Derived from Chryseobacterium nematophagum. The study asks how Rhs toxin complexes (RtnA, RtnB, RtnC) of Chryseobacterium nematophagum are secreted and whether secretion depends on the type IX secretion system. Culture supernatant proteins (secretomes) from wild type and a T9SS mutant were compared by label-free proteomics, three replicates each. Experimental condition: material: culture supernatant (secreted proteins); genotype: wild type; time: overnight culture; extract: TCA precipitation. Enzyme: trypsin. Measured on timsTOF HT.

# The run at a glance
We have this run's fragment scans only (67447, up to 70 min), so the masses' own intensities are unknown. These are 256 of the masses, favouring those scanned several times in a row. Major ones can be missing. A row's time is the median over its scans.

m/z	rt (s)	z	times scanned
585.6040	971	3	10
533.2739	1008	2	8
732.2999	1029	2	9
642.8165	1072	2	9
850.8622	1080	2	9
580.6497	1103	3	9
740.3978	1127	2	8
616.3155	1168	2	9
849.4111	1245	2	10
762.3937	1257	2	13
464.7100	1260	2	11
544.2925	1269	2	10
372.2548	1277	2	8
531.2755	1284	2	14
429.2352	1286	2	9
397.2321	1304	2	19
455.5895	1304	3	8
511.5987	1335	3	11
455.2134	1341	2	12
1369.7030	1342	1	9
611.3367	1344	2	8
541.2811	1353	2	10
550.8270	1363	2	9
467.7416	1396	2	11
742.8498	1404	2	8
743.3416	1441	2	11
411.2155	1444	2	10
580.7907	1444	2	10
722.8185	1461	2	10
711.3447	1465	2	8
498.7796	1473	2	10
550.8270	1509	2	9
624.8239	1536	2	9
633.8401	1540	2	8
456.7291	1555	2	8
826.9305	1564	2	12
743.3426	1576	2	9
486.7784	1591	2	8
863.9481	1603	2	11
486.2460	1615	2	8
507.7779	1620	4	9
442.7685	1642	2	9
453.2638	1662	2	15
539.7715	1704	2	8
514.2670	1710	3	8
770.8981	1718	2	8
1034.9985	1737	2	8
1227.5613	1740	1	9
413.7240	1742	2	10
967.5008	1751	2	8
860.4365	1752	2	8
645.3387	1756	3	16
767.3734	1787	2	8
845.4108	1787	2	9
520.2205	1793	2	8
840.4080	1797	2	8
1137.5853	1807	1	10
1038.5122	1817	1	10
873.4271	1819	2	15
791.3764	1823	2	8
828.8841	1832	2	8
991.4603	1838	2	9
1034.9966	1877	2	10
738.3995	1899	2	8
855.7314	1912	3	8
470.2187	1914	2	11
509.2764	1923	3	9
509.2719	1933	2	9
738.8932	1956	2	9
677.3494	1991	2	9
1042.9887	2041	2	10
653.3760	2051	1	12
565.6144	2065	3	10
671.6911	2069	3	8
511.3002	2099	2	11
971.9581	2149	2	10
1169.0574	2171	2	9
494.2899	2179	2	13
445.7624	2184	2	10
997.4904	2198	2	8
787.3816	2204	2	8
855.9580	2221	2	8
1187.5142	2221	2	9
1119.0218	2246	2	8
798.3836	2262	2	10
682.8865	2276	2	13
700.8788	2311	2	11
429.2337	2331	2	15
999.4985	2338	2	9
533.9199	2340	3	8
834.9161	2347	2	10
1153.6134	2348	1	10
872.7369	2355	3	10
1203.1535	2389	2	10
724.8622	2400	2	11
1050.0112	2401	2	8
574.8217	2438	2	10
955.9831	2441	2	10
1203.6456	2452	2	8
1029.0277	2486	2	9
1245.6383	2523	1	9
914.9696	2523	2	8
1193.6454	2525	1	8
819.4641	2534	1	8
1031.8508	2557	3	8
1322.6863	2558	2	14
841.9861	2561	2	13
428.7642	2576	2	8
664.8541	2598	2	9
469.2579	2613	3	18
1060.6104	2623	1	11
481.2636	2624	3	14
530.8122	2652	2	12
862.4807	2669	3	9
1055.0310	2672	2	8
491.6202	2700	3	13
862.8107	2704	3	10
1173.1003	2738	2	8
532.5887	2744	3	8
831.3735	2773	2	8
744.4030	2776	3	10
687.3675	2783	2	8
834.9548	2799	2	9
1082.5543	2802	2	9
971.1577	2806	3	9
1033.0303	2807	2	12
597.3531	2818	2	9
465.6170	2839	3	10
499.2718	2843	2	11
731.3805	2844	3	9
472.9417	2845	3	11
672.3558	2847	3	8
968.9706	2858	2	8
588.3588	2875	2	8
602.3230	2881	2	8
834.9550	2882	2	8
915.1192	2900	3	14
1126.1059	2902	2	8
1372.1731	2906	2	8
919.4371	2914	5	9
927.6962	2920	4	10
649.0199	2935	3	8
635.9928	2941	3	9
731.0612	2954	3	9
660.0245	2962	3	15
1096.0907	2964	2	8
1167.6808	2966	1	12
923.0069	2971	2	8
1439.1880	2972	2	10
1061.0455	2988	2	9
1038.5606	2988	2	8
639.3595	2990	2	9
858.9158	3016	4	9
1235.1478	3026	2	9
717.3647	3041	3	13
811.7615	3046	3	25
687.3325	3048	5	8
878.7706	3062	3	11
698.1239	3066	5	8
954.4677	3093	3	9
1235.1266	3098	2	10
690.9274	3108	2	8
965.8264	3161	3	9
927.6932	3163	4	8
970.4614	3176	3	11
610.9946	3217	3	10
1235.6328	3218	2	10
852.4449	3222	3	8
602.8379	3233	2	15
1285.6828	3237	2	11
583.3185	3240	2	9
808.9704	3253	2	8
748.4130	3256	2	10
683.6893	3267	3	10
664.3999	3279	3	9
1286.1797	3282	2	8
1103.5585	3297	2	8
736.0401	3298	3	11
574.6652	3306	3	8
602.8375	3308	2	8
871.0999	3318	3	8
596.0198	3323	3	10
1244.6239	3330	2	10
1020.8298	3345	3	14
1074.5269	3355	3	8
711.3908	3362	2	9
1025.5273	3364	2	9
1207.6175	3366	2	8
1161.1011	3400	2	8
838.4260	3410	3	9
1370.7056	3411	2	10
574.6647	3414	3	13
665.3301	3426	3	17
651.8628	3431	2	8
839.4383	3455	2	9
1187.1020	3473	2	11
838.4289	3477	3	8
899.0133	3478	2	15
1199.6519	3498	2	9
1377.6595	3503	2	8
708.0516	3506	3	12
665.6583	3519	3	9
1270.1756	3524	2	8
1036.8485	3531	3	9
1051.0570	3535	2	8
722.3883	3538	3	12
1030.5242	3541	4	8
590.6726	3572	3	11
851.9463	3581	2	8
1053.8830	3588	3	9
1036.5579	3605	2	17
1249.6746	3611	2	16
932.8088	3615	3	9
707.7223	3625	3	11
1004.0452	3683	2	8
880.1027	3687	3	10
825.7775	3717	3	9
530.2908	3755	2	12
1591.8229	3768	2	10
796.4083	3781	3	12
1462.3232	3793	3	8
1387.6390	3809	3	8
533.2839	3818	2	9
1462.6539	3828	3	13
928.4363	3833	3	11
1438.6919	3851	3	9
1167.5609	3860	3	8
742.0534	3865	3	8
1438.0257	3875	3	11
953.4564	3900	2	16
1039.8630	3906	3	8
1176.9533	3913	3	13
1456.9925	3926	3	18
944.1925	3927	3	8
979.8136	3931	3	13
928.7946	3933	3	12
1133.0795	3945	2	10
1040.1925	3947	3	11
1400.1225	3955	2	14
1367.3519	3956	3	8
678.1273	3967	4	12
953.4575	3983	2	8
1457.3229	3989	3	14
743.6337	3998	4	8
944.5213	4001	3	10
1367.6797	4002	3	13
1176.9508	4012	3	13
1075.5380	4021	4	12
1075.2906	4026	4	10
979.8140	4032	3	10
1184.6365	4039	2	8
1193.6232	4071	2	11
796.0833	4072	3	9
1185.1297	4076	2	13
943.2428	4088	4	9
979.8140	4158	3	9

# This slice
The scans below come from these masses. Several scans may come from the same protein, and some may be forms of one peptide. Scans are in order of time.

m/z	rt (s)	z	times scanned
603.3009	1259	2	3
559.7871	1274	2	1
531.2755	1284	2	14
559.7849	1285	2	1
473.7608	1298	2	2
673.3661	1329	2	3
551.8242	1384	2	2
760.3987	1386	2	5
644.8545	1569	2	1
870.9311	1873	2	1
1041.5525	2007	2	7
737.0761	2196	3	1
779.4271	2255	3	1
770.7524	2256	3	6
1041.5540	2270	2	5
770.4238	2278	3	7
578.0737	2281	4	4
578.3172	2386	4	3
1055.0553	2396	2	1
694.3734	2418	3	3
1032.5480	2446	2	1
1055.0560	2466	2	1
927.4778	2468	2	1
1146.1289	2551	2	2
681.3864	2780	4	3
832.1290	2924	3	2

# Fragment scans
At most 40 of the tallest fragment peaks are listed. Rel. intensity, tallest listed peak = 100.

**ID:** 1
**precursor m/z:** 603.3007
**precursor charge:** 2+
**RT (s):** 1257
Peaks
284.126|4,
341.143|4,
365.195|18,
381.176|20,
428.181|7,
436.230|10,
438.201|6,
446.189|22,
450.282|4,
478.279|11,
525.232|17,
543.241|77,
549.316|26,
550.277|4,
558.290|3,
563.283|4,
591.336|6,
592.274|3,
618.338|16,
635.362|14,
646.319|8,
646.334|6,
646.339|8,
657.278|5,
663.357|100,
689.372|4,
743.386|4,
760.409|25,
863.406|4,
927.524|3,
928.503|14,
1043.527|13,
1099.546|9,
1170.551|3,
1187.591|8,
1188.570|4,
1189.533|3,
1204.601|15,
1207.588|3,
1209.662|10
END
Best hit: VQHIANPPADGS (99%)
Source protein: DUF4377 domain-containing protein (D1632_09285, A0A3M7LDV6)
Peak assignments:
internal PAD	284.126
internal PADG	341.143
b3	365.195
internal PPAD	381.176
y5-H2O	428.181
internal HIAN	436.230
internal PPADG	438.201
y5	446.189
a4	450.282
b4	478.279
y6-H2O	525.232
y6	543.241
b5	549.316
a6	635.362
b6-NH3	646.334
y7	657.278
b6	663.357
b7-NH3	743.386
b7	760.409
b9	928.503
b10	1043.527

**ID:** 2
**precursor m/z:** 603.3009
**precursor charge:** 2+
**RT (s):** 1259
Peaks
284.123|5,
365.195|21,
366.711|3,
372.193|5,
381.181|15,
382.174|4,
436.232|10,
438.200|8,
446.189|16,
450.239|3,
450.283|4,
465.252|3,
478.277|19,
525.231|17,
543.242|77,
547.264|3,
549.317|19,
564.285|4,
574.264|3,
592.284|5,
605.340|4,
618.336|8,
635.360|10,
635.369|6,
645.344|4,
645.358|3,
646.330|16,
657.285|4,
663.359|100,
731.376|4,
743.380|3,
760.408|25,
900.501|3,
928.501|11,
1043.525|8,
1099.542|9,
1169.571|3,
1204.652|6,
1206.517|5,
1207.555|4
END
Same precursor as scan 1 and at about the same time. The peaks in common include scan 1's b5, b6, b7, b9, b10, y5, y6 and y7.
Best hit: VQHIANPPADGS (99%)
Source protein: DUF4377 domain-containing protein (D1632_09285, A0A3M7LDV6)
Peak assignments:
internal PAD	284.123
b3	365.195
b7-NH3^2	372.193
internal HIAN	436.232
internal PPADG	438.200
y5	446.189
a4	450.283
b4	478.277
y6-H2O	525.231
y6	543.242
b5	549.317
a6	635.360
b6-H2O	645.344
b6-NH3	646.330
y7	657.285
b6	663.359
b7-NH3	743.380
b7	760.408
a9	900.501
b9	928.501
b10	1043.525

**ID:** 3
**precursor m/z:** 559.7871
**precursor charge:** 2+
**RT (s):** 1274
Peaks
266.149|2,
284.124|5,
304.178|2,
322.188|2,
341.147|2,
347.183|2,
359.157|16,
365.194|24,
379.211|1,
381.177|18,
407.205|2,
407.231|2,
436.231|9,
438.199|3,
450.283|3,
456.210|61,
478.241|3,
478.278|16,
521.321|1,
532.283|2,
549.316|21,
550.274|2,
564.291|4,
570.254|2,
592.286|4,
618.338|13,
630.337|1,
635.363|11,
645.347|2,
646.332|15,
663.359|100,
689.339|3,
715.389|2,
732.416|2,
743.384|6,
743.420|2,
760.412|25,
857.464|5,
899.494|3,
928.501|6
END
Against scan 1, the neutral mass is about 87.03 Da lighter. Recurring here: scan 1's b3, b4, b5, b6, b7 and b9. Shifted by that mass: scan 1's y5 to 359.157 (y4 here), y6 to 456.210 (y5 here), y7 to 570.254 (y6 here).
Best hit: VQHIANPPADG (99%)
Source protein: DUF4377 domain-containing protein (D1632_09285, A0A3M7LDV6)
Peak assignments:
internal PPA	266.149
internal PAD	284.124
internal HIA	322.188
y4-H2O	341.147
b3-H2O	347.183
y4	359.157
b3	365.194
internal QHI	379.211
internal PPAD	381.177
internal HIAN	436.231
y5-H2O	438.199
a4	450.283
y5	456.210
b4	478.278
a5	521.321
b5-NH3	532.283
b5	549.316
y6	570.254
a6	635.363
b6-H2O	645.347
b6-NH3	646.332
b6	663.359
a7	732.416
b7-NH3	743.384
b7	760.412
b8	857.464
b9	928.501

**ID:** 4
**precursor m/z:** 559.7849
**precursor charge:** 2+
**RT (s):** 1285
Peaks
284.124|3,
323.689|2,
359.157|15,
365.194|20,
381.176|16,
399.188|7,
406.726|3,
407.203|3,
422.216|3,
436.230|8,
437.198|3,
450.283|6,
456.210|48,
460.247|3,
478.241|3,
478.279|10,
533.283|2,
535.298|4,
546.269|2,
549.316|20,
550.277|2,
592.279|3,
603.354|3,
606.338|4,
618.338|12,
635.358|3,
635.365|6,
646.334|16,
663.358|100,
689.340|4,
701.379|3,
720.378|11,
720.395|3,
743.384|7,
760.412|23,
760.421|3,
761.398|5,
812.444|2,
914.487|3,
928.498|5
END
Same precursor as scan 3 and at about the same time. The peaks in common include that scan's b3, b4, b5, b6, b7, b9, y4 and y5.
Best hit: VQHIANPPADG (99%)
Source protein: DUF4377 domain-containing protein (D1632_09285, A0A3M7LDV6)
Peak assignments:
internal PAD	284.124
y4	359.157
b3	365.194
internal PPAD	381.176
internal HIAN	436.230
a4	450.283
y5	456.210
b4	478.279
b5	549.316
a6	635.365
b6-NH3	646.334
b6	663.358
b7-NH3	743.384
b7	760.412
b9	928.498

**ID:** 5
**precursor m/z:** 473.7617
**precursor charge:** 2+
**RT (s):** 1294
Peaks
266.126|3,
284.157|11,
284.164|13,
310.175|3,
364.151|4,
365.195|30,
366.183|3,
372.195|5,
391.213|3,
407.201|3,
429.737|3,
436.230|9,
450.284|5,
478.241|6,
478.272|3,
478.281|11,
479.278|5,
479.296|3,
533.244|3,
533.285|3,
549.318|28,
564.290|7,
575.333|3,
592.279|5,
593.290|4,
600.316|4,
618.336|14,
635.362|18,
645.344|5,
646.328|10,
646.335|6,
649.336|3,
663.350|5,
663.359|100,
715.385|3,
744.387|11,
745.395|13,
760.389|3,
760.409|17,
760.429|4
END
Relative to scan 4, this peptide measures about 172.05 Da lighter. Recurring here: that scan's b3, b4, b5, b6 and b7. Moved by the same mass: scan 4's y5 to 284.164 (y3 here).
Best hit: VQHIANPPA (98%)
Source protein: DUF4377 domain-containing protein (D1632_09285, A0A3M7LDV6)
Peak assignments:
internal QH	266.126
y3	284.164
b3	365.195
b7-NH3^2	372.195
internal HIAN	436.230
a4	450.284
b4	478.281
b5	549.318
a6	635.362
b6-H2O	645.344
b6-NH3	646.328
b6	663.359
b7	760.409

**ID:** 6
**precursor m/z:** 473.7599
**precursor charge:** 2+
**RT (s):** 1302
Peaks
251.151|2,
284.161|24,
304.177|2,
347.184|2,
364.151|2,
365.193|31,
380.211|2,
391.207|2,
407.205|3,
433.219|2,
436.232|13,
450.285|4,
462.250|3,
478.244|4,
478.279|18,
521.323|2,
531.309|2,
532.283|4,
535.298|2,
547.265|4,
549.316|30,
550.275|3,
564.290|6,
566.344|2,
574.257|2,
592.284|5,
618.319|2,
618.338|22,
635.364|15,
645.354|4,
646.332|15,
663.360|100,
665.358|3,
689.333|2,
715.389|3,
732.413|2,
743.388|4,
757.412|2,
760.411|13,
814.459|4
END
The same precursor as scan 5 and at about the same time. Recurring here: that scan's b3, b4, b5, b6, b7 and y3.
Best hit: VQHIANPPA (99%)
Source protein: DUF4377 domain-containing protein (D1632_09285, A0A3M7LDV6)
Peak assignments:
internal HI	251.151
y3	284.161
b3-H2O	347.184
b3	365.193
internal HIAN	436.232
a4	450.285
b4	478.279
a5	521.323
b5-H2O	531.309
b5	549.316
a6	635.364
b6-H2O	645.354
b6-NH3	646.332
b6	663.360
a7	732.413
b7-NH3	743.388
b7	760.411

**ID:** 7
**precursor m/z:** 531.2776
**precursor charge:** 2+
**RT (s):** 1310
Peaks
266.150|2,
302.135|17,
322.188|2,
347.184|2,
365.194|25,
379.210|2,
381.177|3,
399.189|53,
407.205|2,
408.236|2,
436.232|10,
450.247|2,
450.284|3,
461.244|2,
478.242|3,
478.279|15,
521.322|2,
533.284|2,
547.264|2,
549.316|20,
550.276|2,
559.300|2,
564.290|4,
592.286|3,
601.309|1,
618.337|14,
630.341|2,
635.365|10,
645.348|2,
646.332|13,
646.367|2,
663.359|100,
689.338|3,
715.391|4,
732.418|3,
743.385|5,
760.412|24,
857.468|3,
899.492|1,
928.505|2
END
Relative to scan 4, the neutral mass is about 57.01 Da lighter. The peaks in common include scan 4's b3, b4, b5, b6, b7 and b9. Moved by the same mass: scan 4's y4 to 302.135 (y3 here), y5 to 399.189 (y4 here).
Best hit: VQHIANPPAD (99%)
Source protein: DUF4377 domain-containing protein (D1632_09285, A0A3M7LDV6)
Peak assignments:
internal PPA	266.150
y3	302.135
internal HIA	322.188
b3-H2O	347.184
b3	365.194
internal QHI	379.210
y4-H2O	381.177
y4	399.189
internal HIAN	436.232
internal QHIA	450.247
a4	450.284
b4	478.279
a5	521.322
b5	549.316
a6	635.365
b6-H2O	645.348
b6-NH3	646.332
b6	663.359
a7	732.418
b7-NH3	743.385
b7	760.412
b8	857.468
b9	928.505

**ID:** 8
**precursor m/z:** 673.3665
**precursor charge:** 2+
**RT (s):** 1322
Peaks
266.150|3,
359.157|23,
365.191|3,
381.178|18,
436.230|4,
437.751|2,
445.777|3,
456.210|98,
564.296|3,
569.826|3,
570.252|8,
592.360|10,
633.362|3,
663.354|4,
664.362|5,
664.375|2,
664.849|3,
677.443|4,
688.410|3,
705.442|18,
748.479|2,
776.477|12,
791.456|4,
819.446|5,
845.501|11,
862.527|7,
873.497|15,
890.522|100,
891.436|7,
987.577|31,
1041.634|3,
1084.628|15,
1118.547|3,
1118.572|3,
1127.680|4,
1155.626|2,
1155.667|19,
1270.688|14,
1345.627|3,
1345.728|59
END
Compared with scan 3, this peptide measures about 227.16 Da heavier. Recurring here: that scan's y4, y5 and y6. Moved by the same mass: that scan's b3 to 592.360 (b5 here), b4 to 705.442 (b6 here), b5 to 776.477 (b7 here), b6 to 890.522 (b8 here), b7 to 987.577 (b9 here).
Best hit: VKVQHIANPPADG (99%)
Source protein: DUF4377 domain-containing protein (D1632_09285, A0A3M7LDV6)
Peak assignments:
internal PPA	266.150
y4	359.157
internal VQH	365.191
internal PPAD	381.178
internal HIAN	436.230
y5	456.210
b11-NH3^2	569.826
y6	570.252
b5	592.360
precursor-H2O^2	664.362
precursor-NH3^2	664.849
a6	677.443
b6-NH3	688.410
b6	705.442
a7	748.479
b7	776.477
a8	862.527
b8-NH3	873.497
b8	890.522
y9	891.436
b9	987.577
b10	1084.628
y11	1118.547
b11	1155.667
b12	1270.688
precursor	1345.728

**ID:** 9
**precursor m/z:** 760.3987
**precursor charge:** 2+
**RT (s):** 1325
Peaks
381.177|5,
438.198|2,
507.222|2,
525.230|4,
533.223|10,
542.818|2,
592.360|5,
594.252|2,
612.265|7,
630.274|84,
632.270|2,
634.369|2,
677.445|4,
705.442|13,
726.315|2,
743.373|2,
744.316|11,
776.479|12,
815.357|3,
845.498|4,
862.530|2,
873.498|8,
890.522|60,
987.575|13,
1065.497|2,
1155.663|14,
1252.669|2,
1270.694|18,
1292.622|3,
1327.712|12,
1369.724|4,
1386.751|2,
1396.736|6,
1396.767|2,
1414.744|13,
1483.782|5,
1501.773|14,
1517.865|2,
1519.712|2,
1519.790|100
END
Compared with scan 8, the neutral mass is about 174.06 Da heavier. Recurring here: scan 8's b5, b6, b7, b8, b9, b11 and b12. Moved by the same mass: that scan's y4 to 533.223 (y6 here), y5 to 630.274 (y7 here), y6 to 744.316 (y8 here), y9 to 1065.497 (y11 here), y11 to 1292.622 (y13 here).
Best hit: VKVQHIANPPADGSS (99%)
Source protein: DUF4377 domain-containing protein (D1632_09285, A0A3M7LDV6)
Peak assignments:
internal PPAD	381.177
internal PPADG	438.198
internal PPADGS	525.230
y6	533.223
b10^2	542.818
b5	592.360
y7-H2O	612.265
y7	630.274
a6	677.445
b6	705.442
y8	744.316
b7	776.479
y9	815.357
a8	862.530
b8-NH3	873.498
b8	890.522
b9	987.575
y11	1065.497
b11	1155.663
b12	1270.694
y13	1292.622
b13	1327.712
a14	1386.751
b14-H2O	1396.736
b14	1414.744
precursor	1519.790

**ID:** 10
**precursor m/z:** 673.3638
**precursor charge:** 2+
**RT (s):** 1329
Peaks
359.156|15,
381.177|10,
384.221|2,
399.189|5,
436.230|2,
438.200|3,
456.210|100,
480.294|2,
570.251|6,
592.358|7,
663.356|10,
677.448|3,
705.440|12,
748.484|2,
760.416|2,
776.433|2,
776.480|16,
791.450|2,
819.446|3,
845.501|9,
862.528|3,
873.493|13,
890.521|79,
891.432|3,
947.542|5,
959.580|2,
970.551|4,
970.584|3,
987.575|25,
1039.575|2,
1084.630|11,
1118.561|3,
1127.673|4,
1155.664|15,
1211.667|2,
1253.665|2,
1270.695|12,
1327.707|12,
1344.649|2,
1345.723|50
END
Same precursor as scan 8 and at about the same time. Recurring here: that scan's b10, b11, b12, y4, y5, y6, y9 and y11.
Best hit: VKVQHIANPPADG (99%)
Source protein: DUF4377 domain-containing protein (D1632_09285, A0A3M7LDV6)
Peak assignments:
y4	359.156
internal PPAD	381.177
internal HIAN	436.230
y5-H2O	438.200
y5	456.210
y6	570.251
b5	592.358
a6	677.448
b6	705.440
a7	748.484
b7	776.480
a8	862.528
b8-NH3	873.493
b8	890.521
y9	891.432
a9	959.580
b9-NH3	970.551
b9	987.575
b10	1084.630
y11	1118.561
a11	1127.673
b11	1155.664
b12-NH3	1253.665
b12	1270.695
precursor	1345.723

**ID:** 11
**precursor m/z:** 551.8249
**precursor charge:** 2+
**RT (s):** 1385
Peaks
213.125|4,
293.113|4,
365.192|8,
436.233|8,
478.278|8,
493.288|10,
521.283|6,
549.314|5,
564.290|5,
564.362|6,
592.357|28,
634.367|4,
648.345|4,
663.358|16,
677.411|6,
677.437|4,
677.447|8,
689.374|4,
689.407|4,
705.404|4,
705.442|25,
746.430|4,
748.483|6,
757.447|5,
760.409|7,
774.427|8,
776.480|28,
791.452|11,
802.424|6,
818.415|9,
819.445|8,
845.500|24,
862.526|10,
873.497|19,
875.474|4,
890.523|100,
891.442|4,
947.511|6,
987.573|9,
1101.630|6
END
Relative to scan 10, this peptide measures about 243.08 Da lighter. The peaks in common include scan 10's b5, b6, b7, b8 and b9. Moved by the same mass: scan 10's y9 to 648.345 (y6 here), y11 to 875.474 (y8 here).
Best hit: VKVQHIANPP (99%)
Source protein: DUF4377 domain-containing protein (D1632_09285, A0A3M7LDV6)
Peak assignments:
y2	213.125
internal VQH	365.192
internal HIAN	436.233
internal VQHI	478.278
internal KVQH	493.288
a5	564.362
b5	592.357
y6	648.345
a6	677.447
b6	705.442
a7	748.483
b7	776.480
a8	862.526
b8-NH3	873.497
y8	875.474
b8	890.523
b9	987.573

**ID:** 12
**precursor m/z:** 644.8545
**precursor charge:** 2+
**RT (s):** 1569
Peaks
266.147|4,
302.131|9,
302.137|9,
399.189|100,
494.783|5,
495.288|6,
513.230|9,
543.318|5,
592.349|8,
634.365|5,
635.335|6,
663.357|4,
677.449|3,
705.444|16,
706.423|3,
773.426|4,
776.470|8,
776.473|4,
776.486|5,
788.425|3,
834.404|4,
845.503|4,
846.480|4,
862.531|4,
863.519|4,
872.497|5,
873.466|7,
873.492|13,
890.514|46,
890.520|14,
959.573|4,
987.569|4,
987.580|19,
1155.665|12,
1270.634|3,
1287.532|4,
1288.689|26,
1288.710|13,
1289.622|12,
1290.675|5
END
Relative to scan 10, this peptide measures about 57.02 Da lighter. Shared peaks include scan 10's b5, b6, b7, b8, b9 and b11. Moved by the same mass: that scan's y4 to 302.137 (y3 here), y5 to 399.189 (y4 here), y6 to 513.230 (y5 here), y9 to 834.404 (y8 here).
Best hit: VKVQHIANPPAD (99%)
Source protein: DUF4377 domain-containing protein (D1632_09285, A0A3M7LDV6)
Peak assignments:
y3	302.137
y4	399.189
y5	513.230
b5	592.349
a6	677.449
b6	705.444
b7	776.473
y8	834.404
a8	862.531
b8-H2O	872.497
b8-NH3	873.492
b8	890.520
a9	959.573
b9	987.569
b11	1155.665

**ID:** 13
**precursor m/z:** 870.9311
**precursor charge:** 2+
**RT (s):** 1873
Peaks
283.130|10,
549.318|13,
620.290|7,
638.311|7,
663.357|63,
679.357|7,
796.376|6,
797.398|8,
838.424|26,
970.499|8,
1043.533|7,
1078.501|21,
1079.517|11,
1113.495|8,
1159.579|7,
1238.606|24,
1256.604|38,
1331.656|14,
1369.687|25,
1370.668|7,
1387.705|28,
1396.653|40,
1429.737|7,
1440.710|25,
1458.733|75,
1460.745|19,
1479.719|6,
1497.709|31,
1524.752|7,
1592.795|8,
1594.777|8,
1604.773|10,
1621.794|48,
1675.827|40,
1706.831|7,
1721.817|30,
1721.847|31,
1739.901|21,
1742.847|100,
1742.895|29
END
Relative to scan 2, this peptide measures about 535.26 Da heavier. The peaks in common include that scan's b5, b6 and b10. Moved by the same mass: scan 2's y6 to 1078.501 (y11 here).
Best hit: VQHIANPPADGSSIAYT (90%)
Source protein: DUF4377 domain-containing protein (D1632_09285, A0A3M7LDV6)
Peak assignments:
y2	283.130
b5	549.318
b6	663.357
b10	1043.533
y11	1078.501
b13-H2O	1256.604
b14-H2O	1369.687
b14-NH3	1370.668
b14	1387.705
b15-H2O	1440.710
b15	1458.733
b16-NH3	1604.773
b16	1621.794

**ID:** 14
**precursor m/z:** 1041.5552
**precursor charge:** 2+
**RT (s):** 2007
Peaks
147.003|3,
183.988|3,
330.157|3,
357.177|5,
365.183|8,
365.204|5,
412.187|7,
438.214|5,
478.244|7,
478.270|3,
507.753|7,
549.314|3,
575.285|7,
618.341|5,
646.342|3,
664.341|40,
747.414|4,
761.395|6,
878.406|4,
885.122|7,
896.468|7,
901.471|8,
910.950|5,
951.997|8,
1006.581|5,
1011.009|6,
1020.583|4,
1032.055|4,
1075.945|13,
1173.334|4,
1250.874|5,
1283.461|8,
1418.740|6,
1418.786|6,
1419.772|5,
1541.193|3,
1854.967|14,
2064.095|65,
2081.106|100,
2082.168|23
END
Best hit: VQHIAN(+0.98)PPADGSSIAYTLVK (65%) / anything else (35%)
Source protein: DUF4377 domain-containing protein (D1632_09285, A0A3M7LDV6), if the peptide is right
Peak assignments:
b4	478.270
b5	549.314
b6-H2O	646.342
b6	664.341
b7	761.395
y10-H2O	1020.583
y14	1418.740
y18	1854.967

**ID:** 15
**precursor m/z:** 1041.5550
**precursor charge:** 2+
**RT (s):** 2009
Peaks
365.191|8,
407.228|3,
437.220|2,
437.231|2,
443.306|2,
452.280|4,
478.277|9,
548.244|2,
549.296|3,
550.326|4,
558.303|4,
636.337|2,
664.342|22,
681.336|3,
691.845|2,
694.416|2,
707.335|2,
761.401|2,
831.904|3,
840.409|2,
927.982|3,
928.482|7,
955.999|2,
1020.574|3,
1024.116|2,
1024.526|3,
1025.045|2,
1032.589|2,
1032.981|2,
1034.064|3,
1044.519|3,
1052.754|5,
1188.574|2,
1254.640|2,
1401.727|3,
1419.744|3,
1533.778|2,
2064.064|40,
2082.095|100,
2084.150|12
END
Relative to scan 2, the neutral mass is about 876.51 Da heavier. The peaks in common include scan 2's b3 and b4. Shifted by that mass: that scan's y7 to 1533.778 (y15 here).
Best hit: VQHIAN(+0.98)PPADGSSIAYTLVK (90%)
Source protein: DUF4377 domain-containing protein (D1632_09285, A0A3M7LDV6)
Peak assignments:
b3	365.191
b4	478.277
b6	664.342
y6	694.416
b7	761.401
y18^2	927.982
y10-H2O	1020.574
b10	1044.519
b12	1188.574
y14-NH3	1401.727
y15	1533.778
precursor	2082.095

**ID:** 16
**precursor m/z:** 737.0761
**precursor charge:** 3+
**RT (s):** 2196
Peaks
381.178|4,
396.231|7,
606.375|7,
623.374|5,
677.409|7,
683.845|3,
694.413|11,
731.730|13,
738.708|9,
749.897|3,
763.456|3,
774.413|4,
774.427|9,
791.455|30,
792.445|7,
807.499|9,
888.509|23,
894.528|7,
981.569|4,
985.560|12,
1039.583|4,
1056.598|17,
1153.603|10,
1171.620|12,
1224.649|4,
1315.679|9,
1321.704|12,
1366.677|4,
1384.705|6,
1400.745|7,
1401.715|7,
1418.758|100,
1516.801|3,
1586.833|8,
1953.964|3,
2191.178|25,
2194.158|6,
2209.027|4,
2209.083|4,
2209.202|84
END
Relative to scan 15, the neutral mass is about 127.11 Da heavier. Recurring here: scan 15's y6. Moved by the same mass: scan 15's b6 to 791.455 (b7 here), b7 to 888.509 (b8 here), b10 to 1171.620 (b11 here), b12 to 1315.679 (b13 here).
Best hit: KVQHIANPPADGSSIAYTLVK (99%)
Source protein: DUF4377 domain-containing protein (D1632_09285, A0A3M7LDV6)
Peak assignments:
internal PPAD	381.178
b7^2	396.231
b5	606.375
y5	623.374
b6	677.409
y6	694.413
a7	763.456
b7-NH3	774.427
b7	791.455
y7	807.499
b8	888.509
y8	894.528
y9	981.569
b9	985.560
b10	1056.598
y11	1153.603
b11	1171.620
y12	1224.649
b13	1315.679
y13	1321.704
b14-H2O	1384.705
y14-H2O	1400.745
y14	1418.758
b16	1586.833
precursor	2209.202

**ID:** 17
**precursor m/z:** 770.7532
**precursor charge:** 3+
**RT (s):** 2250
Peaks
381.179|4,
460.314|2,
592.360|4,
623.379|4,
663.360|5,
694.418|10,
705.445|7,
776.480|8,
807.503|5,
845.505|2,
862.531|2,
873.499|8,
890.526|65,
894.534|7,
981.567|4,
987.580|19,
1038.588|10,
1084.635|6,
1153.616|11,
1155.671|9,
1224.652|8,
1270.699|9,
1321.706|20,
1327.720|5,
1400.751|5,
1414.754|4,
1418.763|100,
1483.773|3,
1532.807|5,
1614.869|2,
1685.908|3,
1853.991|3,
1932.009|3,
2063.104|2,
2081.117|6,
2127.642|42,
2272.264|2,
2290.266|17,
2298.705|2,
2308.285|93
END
Best hit: VKVQHIAN(+0.98)PPADGSSIAYTLVK isolated at M+1 (90%)
Source protein: DUF4377 domain-containing protein (D1632_09285, A0A3M7LDV6)
Peak assignments:
internal AN(+0.98)PP	381.179
y4	460.314
b5	592.360
y5	623.379
y6	694.418
b6	705.445
b7	776.480
y7	807.503
b8-H2O	873.499
y8	894.534
y9	981.567
y10	1038.588
y11	1153.616
y12	1224.652
y13	1321.706
y14-H2O	1400.751
y14	1418.763

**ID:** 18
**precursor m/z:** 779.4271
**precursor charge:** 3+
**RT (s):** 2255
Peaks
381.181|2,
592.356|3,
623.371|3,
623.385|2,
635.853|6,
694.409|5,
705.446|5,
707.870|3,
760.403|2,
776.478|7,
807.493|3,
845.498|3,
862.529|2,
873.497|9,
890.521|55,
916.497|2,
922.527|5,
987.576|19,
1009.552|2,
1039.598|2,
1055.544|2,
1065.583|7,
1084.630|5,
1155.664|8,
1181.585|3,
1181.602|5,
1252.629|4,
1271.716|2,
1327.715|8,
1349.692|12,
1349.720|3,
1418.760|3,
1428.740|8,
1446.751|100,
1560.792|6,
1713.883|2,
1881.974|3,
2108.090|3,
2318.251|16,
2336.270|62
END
Against scan 16, the neutral mass is about 127.05 Da heavier. Shared peaks include scan 16's y5, y6 and y7. Shifted by that mass: that scan's b16 to 1713.883 (b17 here).
Best hit: VKVQHIANPPADGSS(+27.99)IAYTLVK (90%)
Source protein: DUF4377 domain-containing protein (D1632_09285, A0A3M7LDV6)
Peak assignments:
b5	592.356
y5	623.371
b12^2	635.853
y6	694.409
b6	705.446
b14^2	707.870
b7	776.478
y7	807.493
a8	862.529
b8-NH3	873.497
b8	890.521
y8	922.527
b9	987.576
y9	1009.552
b10	1084.630
b11	1155.664
y11	1181.602
y12	1252.629
b13	1327.715
y13	1349.692
y14-H2O	1428.740
y14	1446.751
y15	1560.792
b17	1713.883
y18	1881.974
precursor	2336.270

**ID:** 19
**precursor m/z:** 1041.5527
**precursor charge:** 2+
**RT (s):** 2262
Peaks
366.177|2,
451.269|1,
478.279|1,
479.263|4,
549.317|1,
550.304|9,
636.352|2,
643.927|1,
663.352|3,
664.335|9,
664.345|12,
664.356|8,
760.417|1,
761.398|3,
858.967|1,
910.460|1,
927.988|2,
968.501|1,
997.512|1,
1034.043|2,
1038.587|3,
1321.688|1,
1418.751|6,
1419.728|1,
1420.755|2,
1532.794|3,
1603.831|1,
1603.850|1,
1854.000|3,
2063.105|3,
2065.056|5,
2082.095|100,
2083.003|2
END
Relative to scan 16, the neutral mass is about 127.12 Da lighter. Shared peaks include scan 16's y13 and y14. Moved by the same mass: scan 16's b5 to 479.263 (b4 here), b6 to 550.304 (b5 here), b7 to 664.345 (b6 here), b8 to 761.398 (b7 here).
Best hit: VQ(+0.98)HIANPPADGSSIAYTLVK (80%) / anything else (20%)
Source protein: DUF4377 domain-containing protein (D1632_09285, A0A3M7LDV6), if the peptide is right
Peak assignments:
b3	366.177
a4	451.269
b4	479.263
b5	550.304
a6	636.352
b6	664.345
b7	761.398
y17^2	858.967
b18-NH3^2	910.460
b19^2	968.501
y10	1038.587
y13	1321.688
y14	1418.751
y15	1532.794
y16	1603.831
y18	1854.000
precursor	2082.095

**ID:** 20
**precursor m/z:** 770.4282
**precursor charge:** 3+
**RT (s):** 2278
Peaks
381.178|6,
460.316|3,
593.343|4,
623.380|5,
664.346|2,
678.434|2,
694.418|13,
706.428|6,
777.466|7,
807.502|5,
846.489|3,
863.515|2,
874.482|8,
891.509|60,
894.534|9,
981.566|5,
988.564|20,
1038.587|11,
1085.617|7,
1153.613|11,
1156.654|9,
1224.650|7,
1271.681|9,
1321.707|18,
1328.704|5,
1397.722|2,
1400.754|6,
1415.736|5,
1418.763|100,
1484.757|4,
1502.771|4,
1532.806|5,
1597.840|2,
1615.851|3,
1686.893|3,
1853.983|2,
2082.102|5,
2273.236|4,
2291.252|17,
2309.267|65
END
Compared with scan 15, the neutral mass is about 227.17 Da heavier. Shared peaks include scan 15's y6. Moved by the same mass: scan 15's b6 to 891.509 (b8 here), b7 to 988.564 (b9 here), b10 to 1271.681 (b12 here), b12 to 1415.736 (b14 here).
Best hit: VKVQ(+0.98)HIANPPADGSSIAYTLVK (75%) / anything else (25%)
Source protein: DUF4377 domain-containing protein (D1632_09285, A0A3M7LDV6), if the peptide is right
Peak assignments:
internal PPAD	381.178
y4	460.316
b5	593.343
y5	623.380
a6	678.434
y6	694.418
b6	706.428
b7	777.466
y7	807.502
a8	863.515
b8-NH3	874.482
b8	891.509
y8	894.534
y9	981.566
b9	988.564
y10	1038.587
b10	1085.617
y11	1153.613
b11	1156.654
y12	1224.650
b12	1271.681
y13	1321.707
b13	1328.704
b14-H2O	1397.722
y14-H2O	1400.754
b14	1415.736
y14	1418.763
b15-H2O	1484.757
b15	1502.771
y15	1532.806
b16-H2O	1597.840
b16	1615.851
b17	1686.893
y18	1853.983
y20	2082.102
precursor	2309.267

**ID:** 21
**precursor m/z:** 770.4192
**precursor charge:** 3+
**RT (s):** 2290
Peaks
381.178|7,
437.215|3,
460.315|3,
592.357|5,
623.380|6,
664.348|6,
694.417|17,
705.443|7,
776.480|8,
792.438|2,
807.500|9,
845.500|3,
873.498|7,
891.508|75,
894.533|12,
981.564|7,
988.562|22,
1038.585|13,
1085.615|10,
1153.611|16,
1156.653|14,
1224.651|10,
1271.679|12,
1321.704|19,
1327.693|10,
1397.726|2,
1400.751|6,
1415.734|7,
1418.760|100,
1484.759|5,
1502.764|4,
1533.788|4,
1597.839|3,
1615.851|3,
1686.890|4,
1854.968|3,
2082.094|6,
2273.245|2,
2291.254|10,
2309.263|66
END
Compared with scan 15, this peptide measures about 227.14 Da heavier. Shared peaks include scan 15's y6 and y15. Shifted by that mass: that scan's b7 to 988.562 (b9 here), b10 to 1271.679 (b12 here), b12 to 1415.734 (b14 here).
Best hit: VKVQHIAN(+0.98)PPADGSSIAYTLVK (99%)
Source protein: DUF4377 domain-containing protein (D1632_09285, A0A3M7LDV6)
Peak assignments:
internal AN(+0.98)PP	381.178
internal HIAN(+0.98)	437.215
y4	460.315
b5	592.357
y5	623.380
y6	694.417
b6	705.443
b7	776.480
y7	807.500
b8-H2O	873.498
b8	891.508
y8	894.533
y9	981.564
b9	988.562
y10	1038.585
b10	1085.615
y11	1153.611
b11	1156.653
y12	1224.651
b12	1271.679
y13	1321.704
b14-H2O	1397.726
y14-H2O	1400.751
b14	1415.734
y14	1418.760
b15-H2O	1484.759
b15	1502.764
y15	1533.788
b16-H2O	1597.839
b16	1615.851
b17	1686.890
y18	1854.968
y20	2082.094
precursor	2309.263

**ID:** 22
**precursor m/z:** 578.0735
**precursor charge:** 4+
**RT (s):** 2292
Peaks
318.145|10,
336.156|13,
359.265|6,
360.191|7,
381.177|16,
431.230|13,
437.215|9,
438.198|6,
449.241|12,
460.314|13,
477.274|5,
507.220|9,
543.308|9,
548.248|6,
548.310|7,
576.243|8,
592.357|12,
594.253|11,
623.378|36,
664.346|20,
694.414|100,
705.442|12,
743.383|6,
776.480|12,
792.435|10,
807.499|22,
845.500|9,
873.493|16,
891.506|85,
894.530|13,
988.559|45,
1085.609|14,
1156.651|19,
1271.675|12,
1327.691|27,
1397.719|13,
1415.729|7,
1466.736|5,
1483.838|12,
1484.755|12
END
Same neutral mass as scan 21, in a different charge state and at about the same time. The peaks in common include that scan's b11, b12, b14, y4, y5, y6, y7 and y8.
Best hit: VKVQHIAN(+0.98)PPADGSSIAYTLVK (99%)
Source protein: DUF4377 domain-containing protein (D1632_09285, A0A3M7LDV6)
Peak assignments:
internal AYT-H2O	318.145
internal AYT	336.156
y3	359.265
internal AN(+0.98)PP	381.177
internal HIAN(+0.98)	437.215
internal PPADG	438.198
internal IAYT	449.241
y4	460.314
internal YTLV	477.274
b10^2	543.308
b5	592.357
y5	623.378
y6	694.414
b6	705.442
b7	776.480
y7	807.499
b8-H2O	873.493
b8	891.506
y8	894.530
b9	988.559
b10	1085.609
b11	1156.651
b12	1271.675
b14-H2O	1397.719
b14	1415.729
b15-H2O	1484.755

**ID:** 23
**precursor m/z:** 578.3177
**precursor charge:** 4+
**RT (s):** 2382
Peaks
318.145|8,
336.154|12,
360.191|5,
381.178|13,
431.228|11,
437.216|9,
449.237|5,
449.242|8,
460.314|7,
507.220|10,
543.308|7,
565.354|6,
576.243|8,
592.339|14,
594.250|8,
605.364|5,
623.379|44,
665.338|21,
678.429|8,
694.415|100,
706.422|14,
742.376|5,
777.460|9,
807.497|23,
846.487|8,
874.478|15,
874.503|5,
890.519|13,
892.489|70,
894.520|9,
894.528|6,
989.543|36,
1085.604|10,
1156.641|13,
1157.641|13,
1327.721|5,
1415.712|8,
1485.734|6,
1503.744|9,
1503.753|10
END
Compared with scan 22, this peptide measures about 0.98 Da heavier. Recurring here: that scan's y4, y5, y6, y7 and y8. Shifted by that mass: scan 22's b6 to 706.422, b7 to 777.460, b8 to 892.489, b9 to 989.543, b11 to 1157.641.
Best hit: VKVQ(+0.98)HIAN(+0.98)PPADGSSIAYTLVK (85%) / anything else (15%)
Source protein: DUF4377 domain-containing protein (D1632_09285, A0A3M7LDV6)
Peak assignments:
internal AYT-H2O	318.145
internal AYT	336.154
internal AN(+0.98)PP	381.178
internal HIAN(+0.98)	437.216
internal IAYT	449.237
y4	460.314
y5-H2O	605.364
y5	623.379
b13^2	665.338
a6	678.429
y6	694.415
b6	706.422
b7	777.460
y7	807.497
b8-H2O	874.478
b8	892.489
y8	894.528
b9	989.543
b11	1157.641
b15-H2O	1485.734
b15	1503.744

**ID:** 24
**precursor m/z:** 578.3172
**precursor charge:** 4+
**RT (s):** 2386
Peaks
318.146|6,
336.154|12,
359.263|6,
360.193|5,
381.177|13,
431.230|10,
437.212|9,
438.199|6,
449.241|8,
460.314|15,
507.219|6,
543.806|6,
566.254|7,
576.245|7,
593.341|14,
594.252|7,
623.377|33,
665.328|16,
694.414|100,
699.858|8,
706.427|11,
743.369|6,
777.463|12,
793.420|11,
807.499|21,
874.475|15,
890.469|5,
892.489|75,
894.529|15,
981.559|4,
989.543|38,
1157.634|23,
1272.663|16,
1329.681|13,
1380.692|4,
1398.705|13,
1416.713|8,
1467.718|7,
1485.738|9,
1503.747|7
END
The same precursor as scan 23 and at about the same time. The peaks in common include scan 23's b9, b11, b15, y4, y5, y6, y7 and y8.
Best hit: VKVQ(+0.98)HIAN(+0.98)PPADGSSIAYTLVK (85%) / anything else (15%)
Source protein: DUF4377 domain-containing protein (D1632_09285, A0A3M7LDV6)
Peak assignments:
internal AYT-H2O	318.146
internal AYT	336.154
y3	359.263
internal AN(+0.98)PP	381.177
internal HIAN(+0.98)	437.212
internal PPADG	438.199
internal IAYT	449.241
y4	460.314
b10^2	543.806
b5	593.341
y5	623.377
y6	694.414
b14-H2O^2	699.858
b6	706.427
b15-H2O^2	743.369
b7	777.463
y7	807.499
b8-H2O	874.475
b8	892.489
y8	894.529
y9	981.559
b9	989.543
b11	1157.634
b12	1272.663
b13	1329.681
b14-H2O	1398.705
b14	1416.713
b15-H2O	1485.738
b15	1503.747

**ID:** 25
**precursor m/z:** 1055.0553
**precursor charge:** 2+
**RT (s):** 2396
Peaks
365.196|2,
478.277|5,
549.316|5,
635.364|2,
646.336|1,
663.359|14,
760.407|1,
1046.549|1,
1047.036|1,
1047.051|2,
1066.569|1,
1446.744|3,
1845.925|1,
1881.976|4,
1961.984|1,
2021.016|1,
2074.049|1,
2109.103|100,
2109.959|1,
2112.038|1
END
Best hit: VQHIANPPADGS(+27.99)SIAYTLVK (15%) / VQHIANPPADGSS(+27.99)IAYTLVK (15%) / VQHIANPPADGSSIAYT(+27.99)LVK (5%) / anything else (65%)
Source protein: DUF4377 domain-containing protein (D1632_09285, A0A3M7LDV6), if the peptide is right
Peak assignments, taking the likeliest candidate:
b3	365.196
b4	478.277
b5	549.316
a6	635.364
b6-NH3	646.336
b6	663.359
b7	760.407
precursor-NH3^2	1046.549
precursor-NH3^2 isotope	1047.051
y10	1066.569
y14	1446.744
b18-H2O	1845.925
y18	1881.976
precursor	2109.103

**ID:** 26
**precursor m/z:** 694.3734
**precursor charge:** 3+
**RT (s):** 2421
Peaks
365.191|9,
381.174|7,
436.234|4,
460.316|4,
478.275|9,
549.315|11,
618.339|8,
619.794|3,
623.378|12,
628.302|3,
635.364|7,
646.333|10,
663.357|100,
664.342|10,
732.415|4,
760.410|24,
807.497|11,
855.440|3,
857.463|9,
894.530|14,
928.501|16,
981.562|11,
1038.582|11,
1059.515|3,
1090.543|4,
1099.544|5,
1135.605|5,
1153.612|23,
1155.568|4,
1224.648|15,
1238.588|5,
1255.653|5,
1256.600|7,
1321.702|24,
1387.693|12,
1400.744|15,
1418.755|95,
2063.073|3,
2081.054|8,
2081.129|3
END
Compared with scan 15, the neutral mass is about 1.00 Da lighter. The peaks in common include that scan's b3 and b4. Moved by the same mass: scan 15's b6 to 663.357, b7 to 760.410.
Best hit: VQHIANPPADGSSIAYTLVK (99%)
Source protein: DUF4377 domain-containing protein (D1632_09285, A0A3M7LDV6)
Peak assignments:
b3	365.191
internal PPAD	381.174
internal HIAN	436.234
y4	460.316
b4	478.275
b5	549.315
y5	623.378
a6	635.364
b6-NH3	646.333
b6	663.357
a7	732.415
b7	760.410
y7	807.497
b8	857.463
y8	894.530
b9	928.501
y9	981.562
y10	1038.582
y11-H2O	1135.605
y11	1153.612
y12	1224.648
b13-H2O	1256.600
y13	1321.702
b14	1387.693
y14-H2O	1400.744
y14	1418.755

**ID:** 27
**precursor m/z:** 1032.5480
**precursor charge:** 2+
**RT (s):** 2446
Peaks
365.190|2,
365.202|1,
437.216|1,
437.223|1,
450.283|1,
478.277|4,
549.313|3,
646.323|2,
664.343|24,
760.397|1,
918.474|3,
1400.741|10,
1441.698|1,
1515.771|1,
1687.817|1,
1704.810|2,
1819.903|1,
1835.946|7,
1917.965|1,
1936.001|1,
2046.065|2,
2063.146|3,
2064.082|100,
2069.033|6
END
Best hit: no reliable match

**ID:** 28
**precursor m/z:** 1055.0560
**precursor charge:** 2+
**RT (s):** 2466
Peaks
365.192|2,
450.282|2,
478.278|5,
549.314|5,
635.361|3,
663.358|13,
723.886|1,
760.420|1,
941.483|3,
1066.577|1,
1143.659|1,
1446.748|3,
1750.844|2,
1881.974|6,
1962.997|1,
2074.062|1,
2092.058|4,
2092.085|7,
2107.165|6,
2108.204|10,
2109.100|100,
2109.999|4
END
Best hit: VQHIANPPADGS(+27.99)SIAYTLVK (15%) / VQHIANPPADGSS(+27.99)IAYTLVK (15%) / VQHIANPPADGSSIAYT(+27.99)LVK (5%) / anything else (65%)
Source protein: DUF4377 domain-containing protein (D1632_09285, A0A3M7LDV6), if the peptide is right
Peak assignments, taking the likeliest candidate:
b3	365.192
a4	450.282
b4	478.278
b5	549.314
a6	635.361
b6	663.358
y14^2	723.886
y18^2	941.483
y10	1066.577
y14	1446.748
b17	1750.844
y18	1881.974
b19	1962.997
precursor	2109.100

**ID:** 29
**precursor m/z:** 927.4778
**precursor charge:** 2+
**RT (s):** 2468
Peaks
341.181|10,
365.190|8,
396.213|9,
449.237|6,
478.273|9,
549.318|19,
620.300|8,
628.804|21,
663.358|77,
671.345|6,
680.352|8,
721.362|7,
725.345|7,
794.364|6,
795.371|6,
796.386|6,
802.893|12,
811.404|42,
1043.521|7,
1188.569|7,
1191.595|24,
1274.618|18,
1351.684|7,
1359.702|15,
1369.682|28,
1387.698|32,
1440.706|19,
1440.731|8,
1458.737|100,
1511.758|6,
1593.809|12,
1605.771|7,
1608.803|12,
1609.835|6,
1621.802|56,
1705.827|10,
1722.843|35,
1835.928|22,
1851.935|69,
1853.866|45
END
Relative to scan 13, the neutral mass is about 113.09 Da heavier. Recurring here: scan 13's b5, b6, b10, b14, b15 and b16. Shifted by that mass: scan 13's y2 to 396.213 (y3 here), y11 to 1191.595 (y12 here).
Best hit: VQHIANPPADGSSIAYTL (99%)
Source protein: DUF4377 domain-containing protein (D1632_09285, A0A3M7LDV6)
Peak assignments:
b3	365.190
y3	396.213
y4-H2O	449.237
b4	478.273
b5	549.318
b13-H2O^2	628.804
b6	663.358
b15-NH3^2	721.362
b16-NH3^2	802.893
b10	1043.521
y12	1191.595
b13	1274.618
a14	1359.702
b14-H2O	1369.682
b14	1387.698
b15-H2O	1440.731
b15	1458.737
a16	1593.809
y16-H2O	1608.803
b16	1621.802
b17-NH3	1705.827
b17	1722.843

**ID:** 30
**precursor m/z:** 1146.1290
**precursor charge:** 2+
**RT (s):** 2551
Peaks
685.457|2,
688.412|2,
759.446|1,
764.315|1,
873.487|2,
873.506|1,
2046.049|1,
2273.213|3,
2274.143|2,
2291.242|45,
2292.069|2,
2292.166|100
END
Best hit: VKVQ(-17.03)HIANPPADGSSIAYTLVK (35%) / anything else (65%)
Source protein: DUF4377 domain-containing protein (D1632_09285, A0A3M7LDV6), if the peptide is right
Peak assignments:
b6	688.412
b7	759.446
b8	873.487
b20	2046.049
precursor	2291.242

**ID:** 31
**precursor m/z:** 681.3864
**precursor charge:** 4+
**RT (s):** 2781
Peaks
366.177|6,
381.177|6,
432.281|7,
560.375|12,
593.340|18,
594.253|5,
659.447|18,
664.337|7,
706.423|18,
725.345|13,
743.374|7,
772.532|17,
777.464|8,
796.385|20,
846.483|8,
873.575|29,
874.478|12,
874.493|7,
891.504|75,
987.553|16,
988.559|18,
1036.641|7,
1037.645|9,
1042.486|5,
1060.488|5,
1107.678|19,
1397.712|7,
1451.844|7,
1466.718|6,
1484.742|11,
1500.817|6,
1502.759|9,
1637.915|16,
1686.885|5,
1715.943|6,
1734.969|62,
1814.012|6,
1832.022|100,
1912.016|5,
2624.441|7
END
Relative to scan 24, the neutral mass is about 412.28 Da heavier. Recurring here: scan 24's b5, b6 and b7.
Best hit: VKVQ(+0.98)HIANPPADGSSIAYTLVKVVSK (75%) / anything else (25%)
Source protein: DUF4377 domain-containing protein (D1632_09285, A0A3M7LDV6), if the peptide is right
Peak assignments:
internal VQ(+0.98)H	366.177
internal PPAD	381.177
y4	432.281
y5	560.375
b5	593.340
y6	659.447
b6	706.423
b15-NH3^2	743.374
y7	772.532
b7	777.464
y8	873.575
b8-NH3	874.478
b8	891.504
b9	988.559
y9	1036.641
y10	1107.678
b14-H2O	1397.712
y14	1451.844
b15-H2O	1484.742
b15	1502.759
y16	1637.915
b17	1686.885
y17	1734.969
y18-H2O	1814.012
y18	1832.022

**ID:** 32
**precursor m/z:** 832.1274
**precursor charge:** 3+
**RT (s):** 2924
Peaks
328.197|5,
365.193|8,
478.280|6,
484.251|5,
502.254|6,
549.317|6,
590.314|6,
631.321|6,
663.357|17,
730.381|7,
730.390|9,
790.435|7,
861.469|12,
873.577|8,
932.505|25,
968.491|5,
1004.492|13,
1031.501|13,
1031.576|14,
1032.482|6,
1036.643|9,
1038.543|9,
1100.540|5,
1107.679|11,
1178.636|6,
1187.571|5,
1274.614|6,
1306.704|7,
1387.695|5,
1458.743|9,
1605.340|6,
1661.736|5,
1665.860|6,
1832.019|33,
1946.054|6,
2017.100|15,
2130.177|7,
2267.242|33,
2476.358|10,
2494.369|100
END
Against scan 26, the neutral mass is about 413.26 Da heavier. Shared peaks include scan 26's b3, b4, b5, b6 and b14. Shifted by that mass: that scan's y4 to 873.577 (y8 here), y5 to 1036.643 (y9 here), y14 to 1832.019 (y18 here).
Best hit: VQHIANPPADGSSIAYTLVKVVSK (90%)
Source protein: DUF4377 domain-containing protein (D1632_09285, A0A3M7LDV6)
Peak assignments:
b3	365.193
b4	478.280
b5	549.317
b6	663.357
y8	873.577
y9	1036.643
b11	1100.540
y10	1107.679
b12	1187.571
b13	1274.614
b14	1387.695
b15	1458.743
y18	1832.019
y19	1946.054
y20	2017.100
y21	2130.177
y22	2267.242
precursor	2494.369

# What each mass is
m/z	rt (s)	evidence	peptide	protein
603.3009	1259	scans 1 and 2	VQHIANPPADGS	DUF4377 domain-containing protein (A0A3M7LDV6)
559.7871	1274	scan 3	VQHIANPPADG	DUF4377 domain-containing protein (A0A3M7LDV6)
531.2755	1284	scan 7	VQHIANPPAD	DUF4377 domain-containing protein (A0A3M7LDV6)
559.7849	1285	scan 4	VQHIANPPADG	DUF4377 domain-containing protein (A0A3M7LDV6)
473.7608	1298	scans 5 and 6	VQHIANPPA	DUF4377 domain-containing protein (A0A3M7LDV6)
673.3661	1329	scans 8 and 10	VKVQHIANPPADG	DUF4377 domain-containing protein (A0A3M7LDV6)
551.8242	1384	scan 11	VKVQHIANPP	DUF4377 domain-containing protein (A0A3M7LDV6)
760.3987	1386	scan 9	VKVQHIANPPADGSS	DUF4377 domain-containing protein (A0A3M7LDV6)
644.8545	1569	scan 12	VKVQHIANPPAD	DUF4377 domain-containing protein (A0A3M7LDV6)
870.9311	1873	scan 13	VQHIANPPADGSSIAYT	DUF4377 domain-containing protein (A0A3M7LDV6)
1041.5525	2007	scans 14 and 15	VQHIAN(+0.98)PPADGSSIAYTLVK	DUF4377 domain-containing protein (A0A3M7LDV6)
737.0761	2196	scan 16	KVQHIANPPADGSSIAYTLVK	DUF4377 domain-containing protein (A0A3M7LDV6)
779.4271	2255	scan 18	VKVQHIANPPADGSS(+27.99)IAYTLVK	DUF4377 domain-containing protein (A0A3M7LDV6)
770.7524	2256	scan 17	VKVQHIAN(+0.98)PPADGSSIAYTLVK isolated at M+1	DUF4377 domain-containing protein (A0A3M7LDV6)
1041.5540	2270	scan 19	VQ(+0.98)HIANPPADGSSIAYTLVK (uncertain)	DUF4377 domain-containing protein (A0A3M7LDV6), if the peptide is right
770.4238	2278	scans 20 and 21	VKVQHIAN(+0.98)PPADGSSIAYTLVK	DUF4377 domain-containing protein (A0A3M7LDV6)
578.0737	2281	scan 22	VKVQHIAN(+0.98)PPADGSSIAYTLVK	DUF4377 domain-containing protein (A0A3M7LDV6)
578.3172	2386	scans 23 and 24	VKVQ(+0.98)HIAN(+0.98)PPADGSSIAYTLVK	DUF4377 domain-containing protein (A0A3M7LDV6)
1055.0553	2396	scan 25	VQHIANPPADGS(+27.99)SIAYTLVK (only a guess)	DUF4377 domain-containing protein (A0A3M7LDV6), if the peptide is right
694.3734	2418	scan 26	VQHIANPPADGSSIAYTLVK	DUF4377 domain-containing protein (A0A3M7LDV6)
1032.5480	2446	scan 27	unlabelled	-
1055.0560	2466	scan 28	VQHIANPPADGS(+27.99)SIAYTLVK (only a guess)	DUF4377 domain-containing protein (A0A3M7LDV6), if the peptide is right
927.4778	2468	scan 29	VQHIANPPADGSSIAYTL	DUF4377 domain-containing protein (A0A3M7LDV6)
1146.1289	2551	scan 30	VKVQ(-17.03)HIANPPADGSSIAYTLVK (only a guess)	DUF4377 domain-containing protein (A0A3M7LDV6), if the peptide is right
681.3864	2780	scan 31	VKVQ(+0.98)HIANPPADGSSIAYTLVKVVSK (uncertain)	DUF4377 domain-containing protein (A0A3M7LDV6), if the peptide is right
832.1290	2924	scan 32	VQHIANPPADGSSIAYTLVKVVSK	DUF4377 domain-containing protein (A0A3M7LDV6)

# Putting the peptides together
- Scans 1, 2, 3, 4, 5, 6, 7, 8, 9, 10, 11, 12, 13, 15, 16, 17, 18, 21, 22, 23, 24, 26, 29 and 32: 14 peptides of DUF4377 domain-containing protein (D1632_09285, A0A3M7LDV6). These scans cover residues 92-117 of its 120 residues. Scans 14, 19, 20, 25, 28, 30 and 31 may belong here too.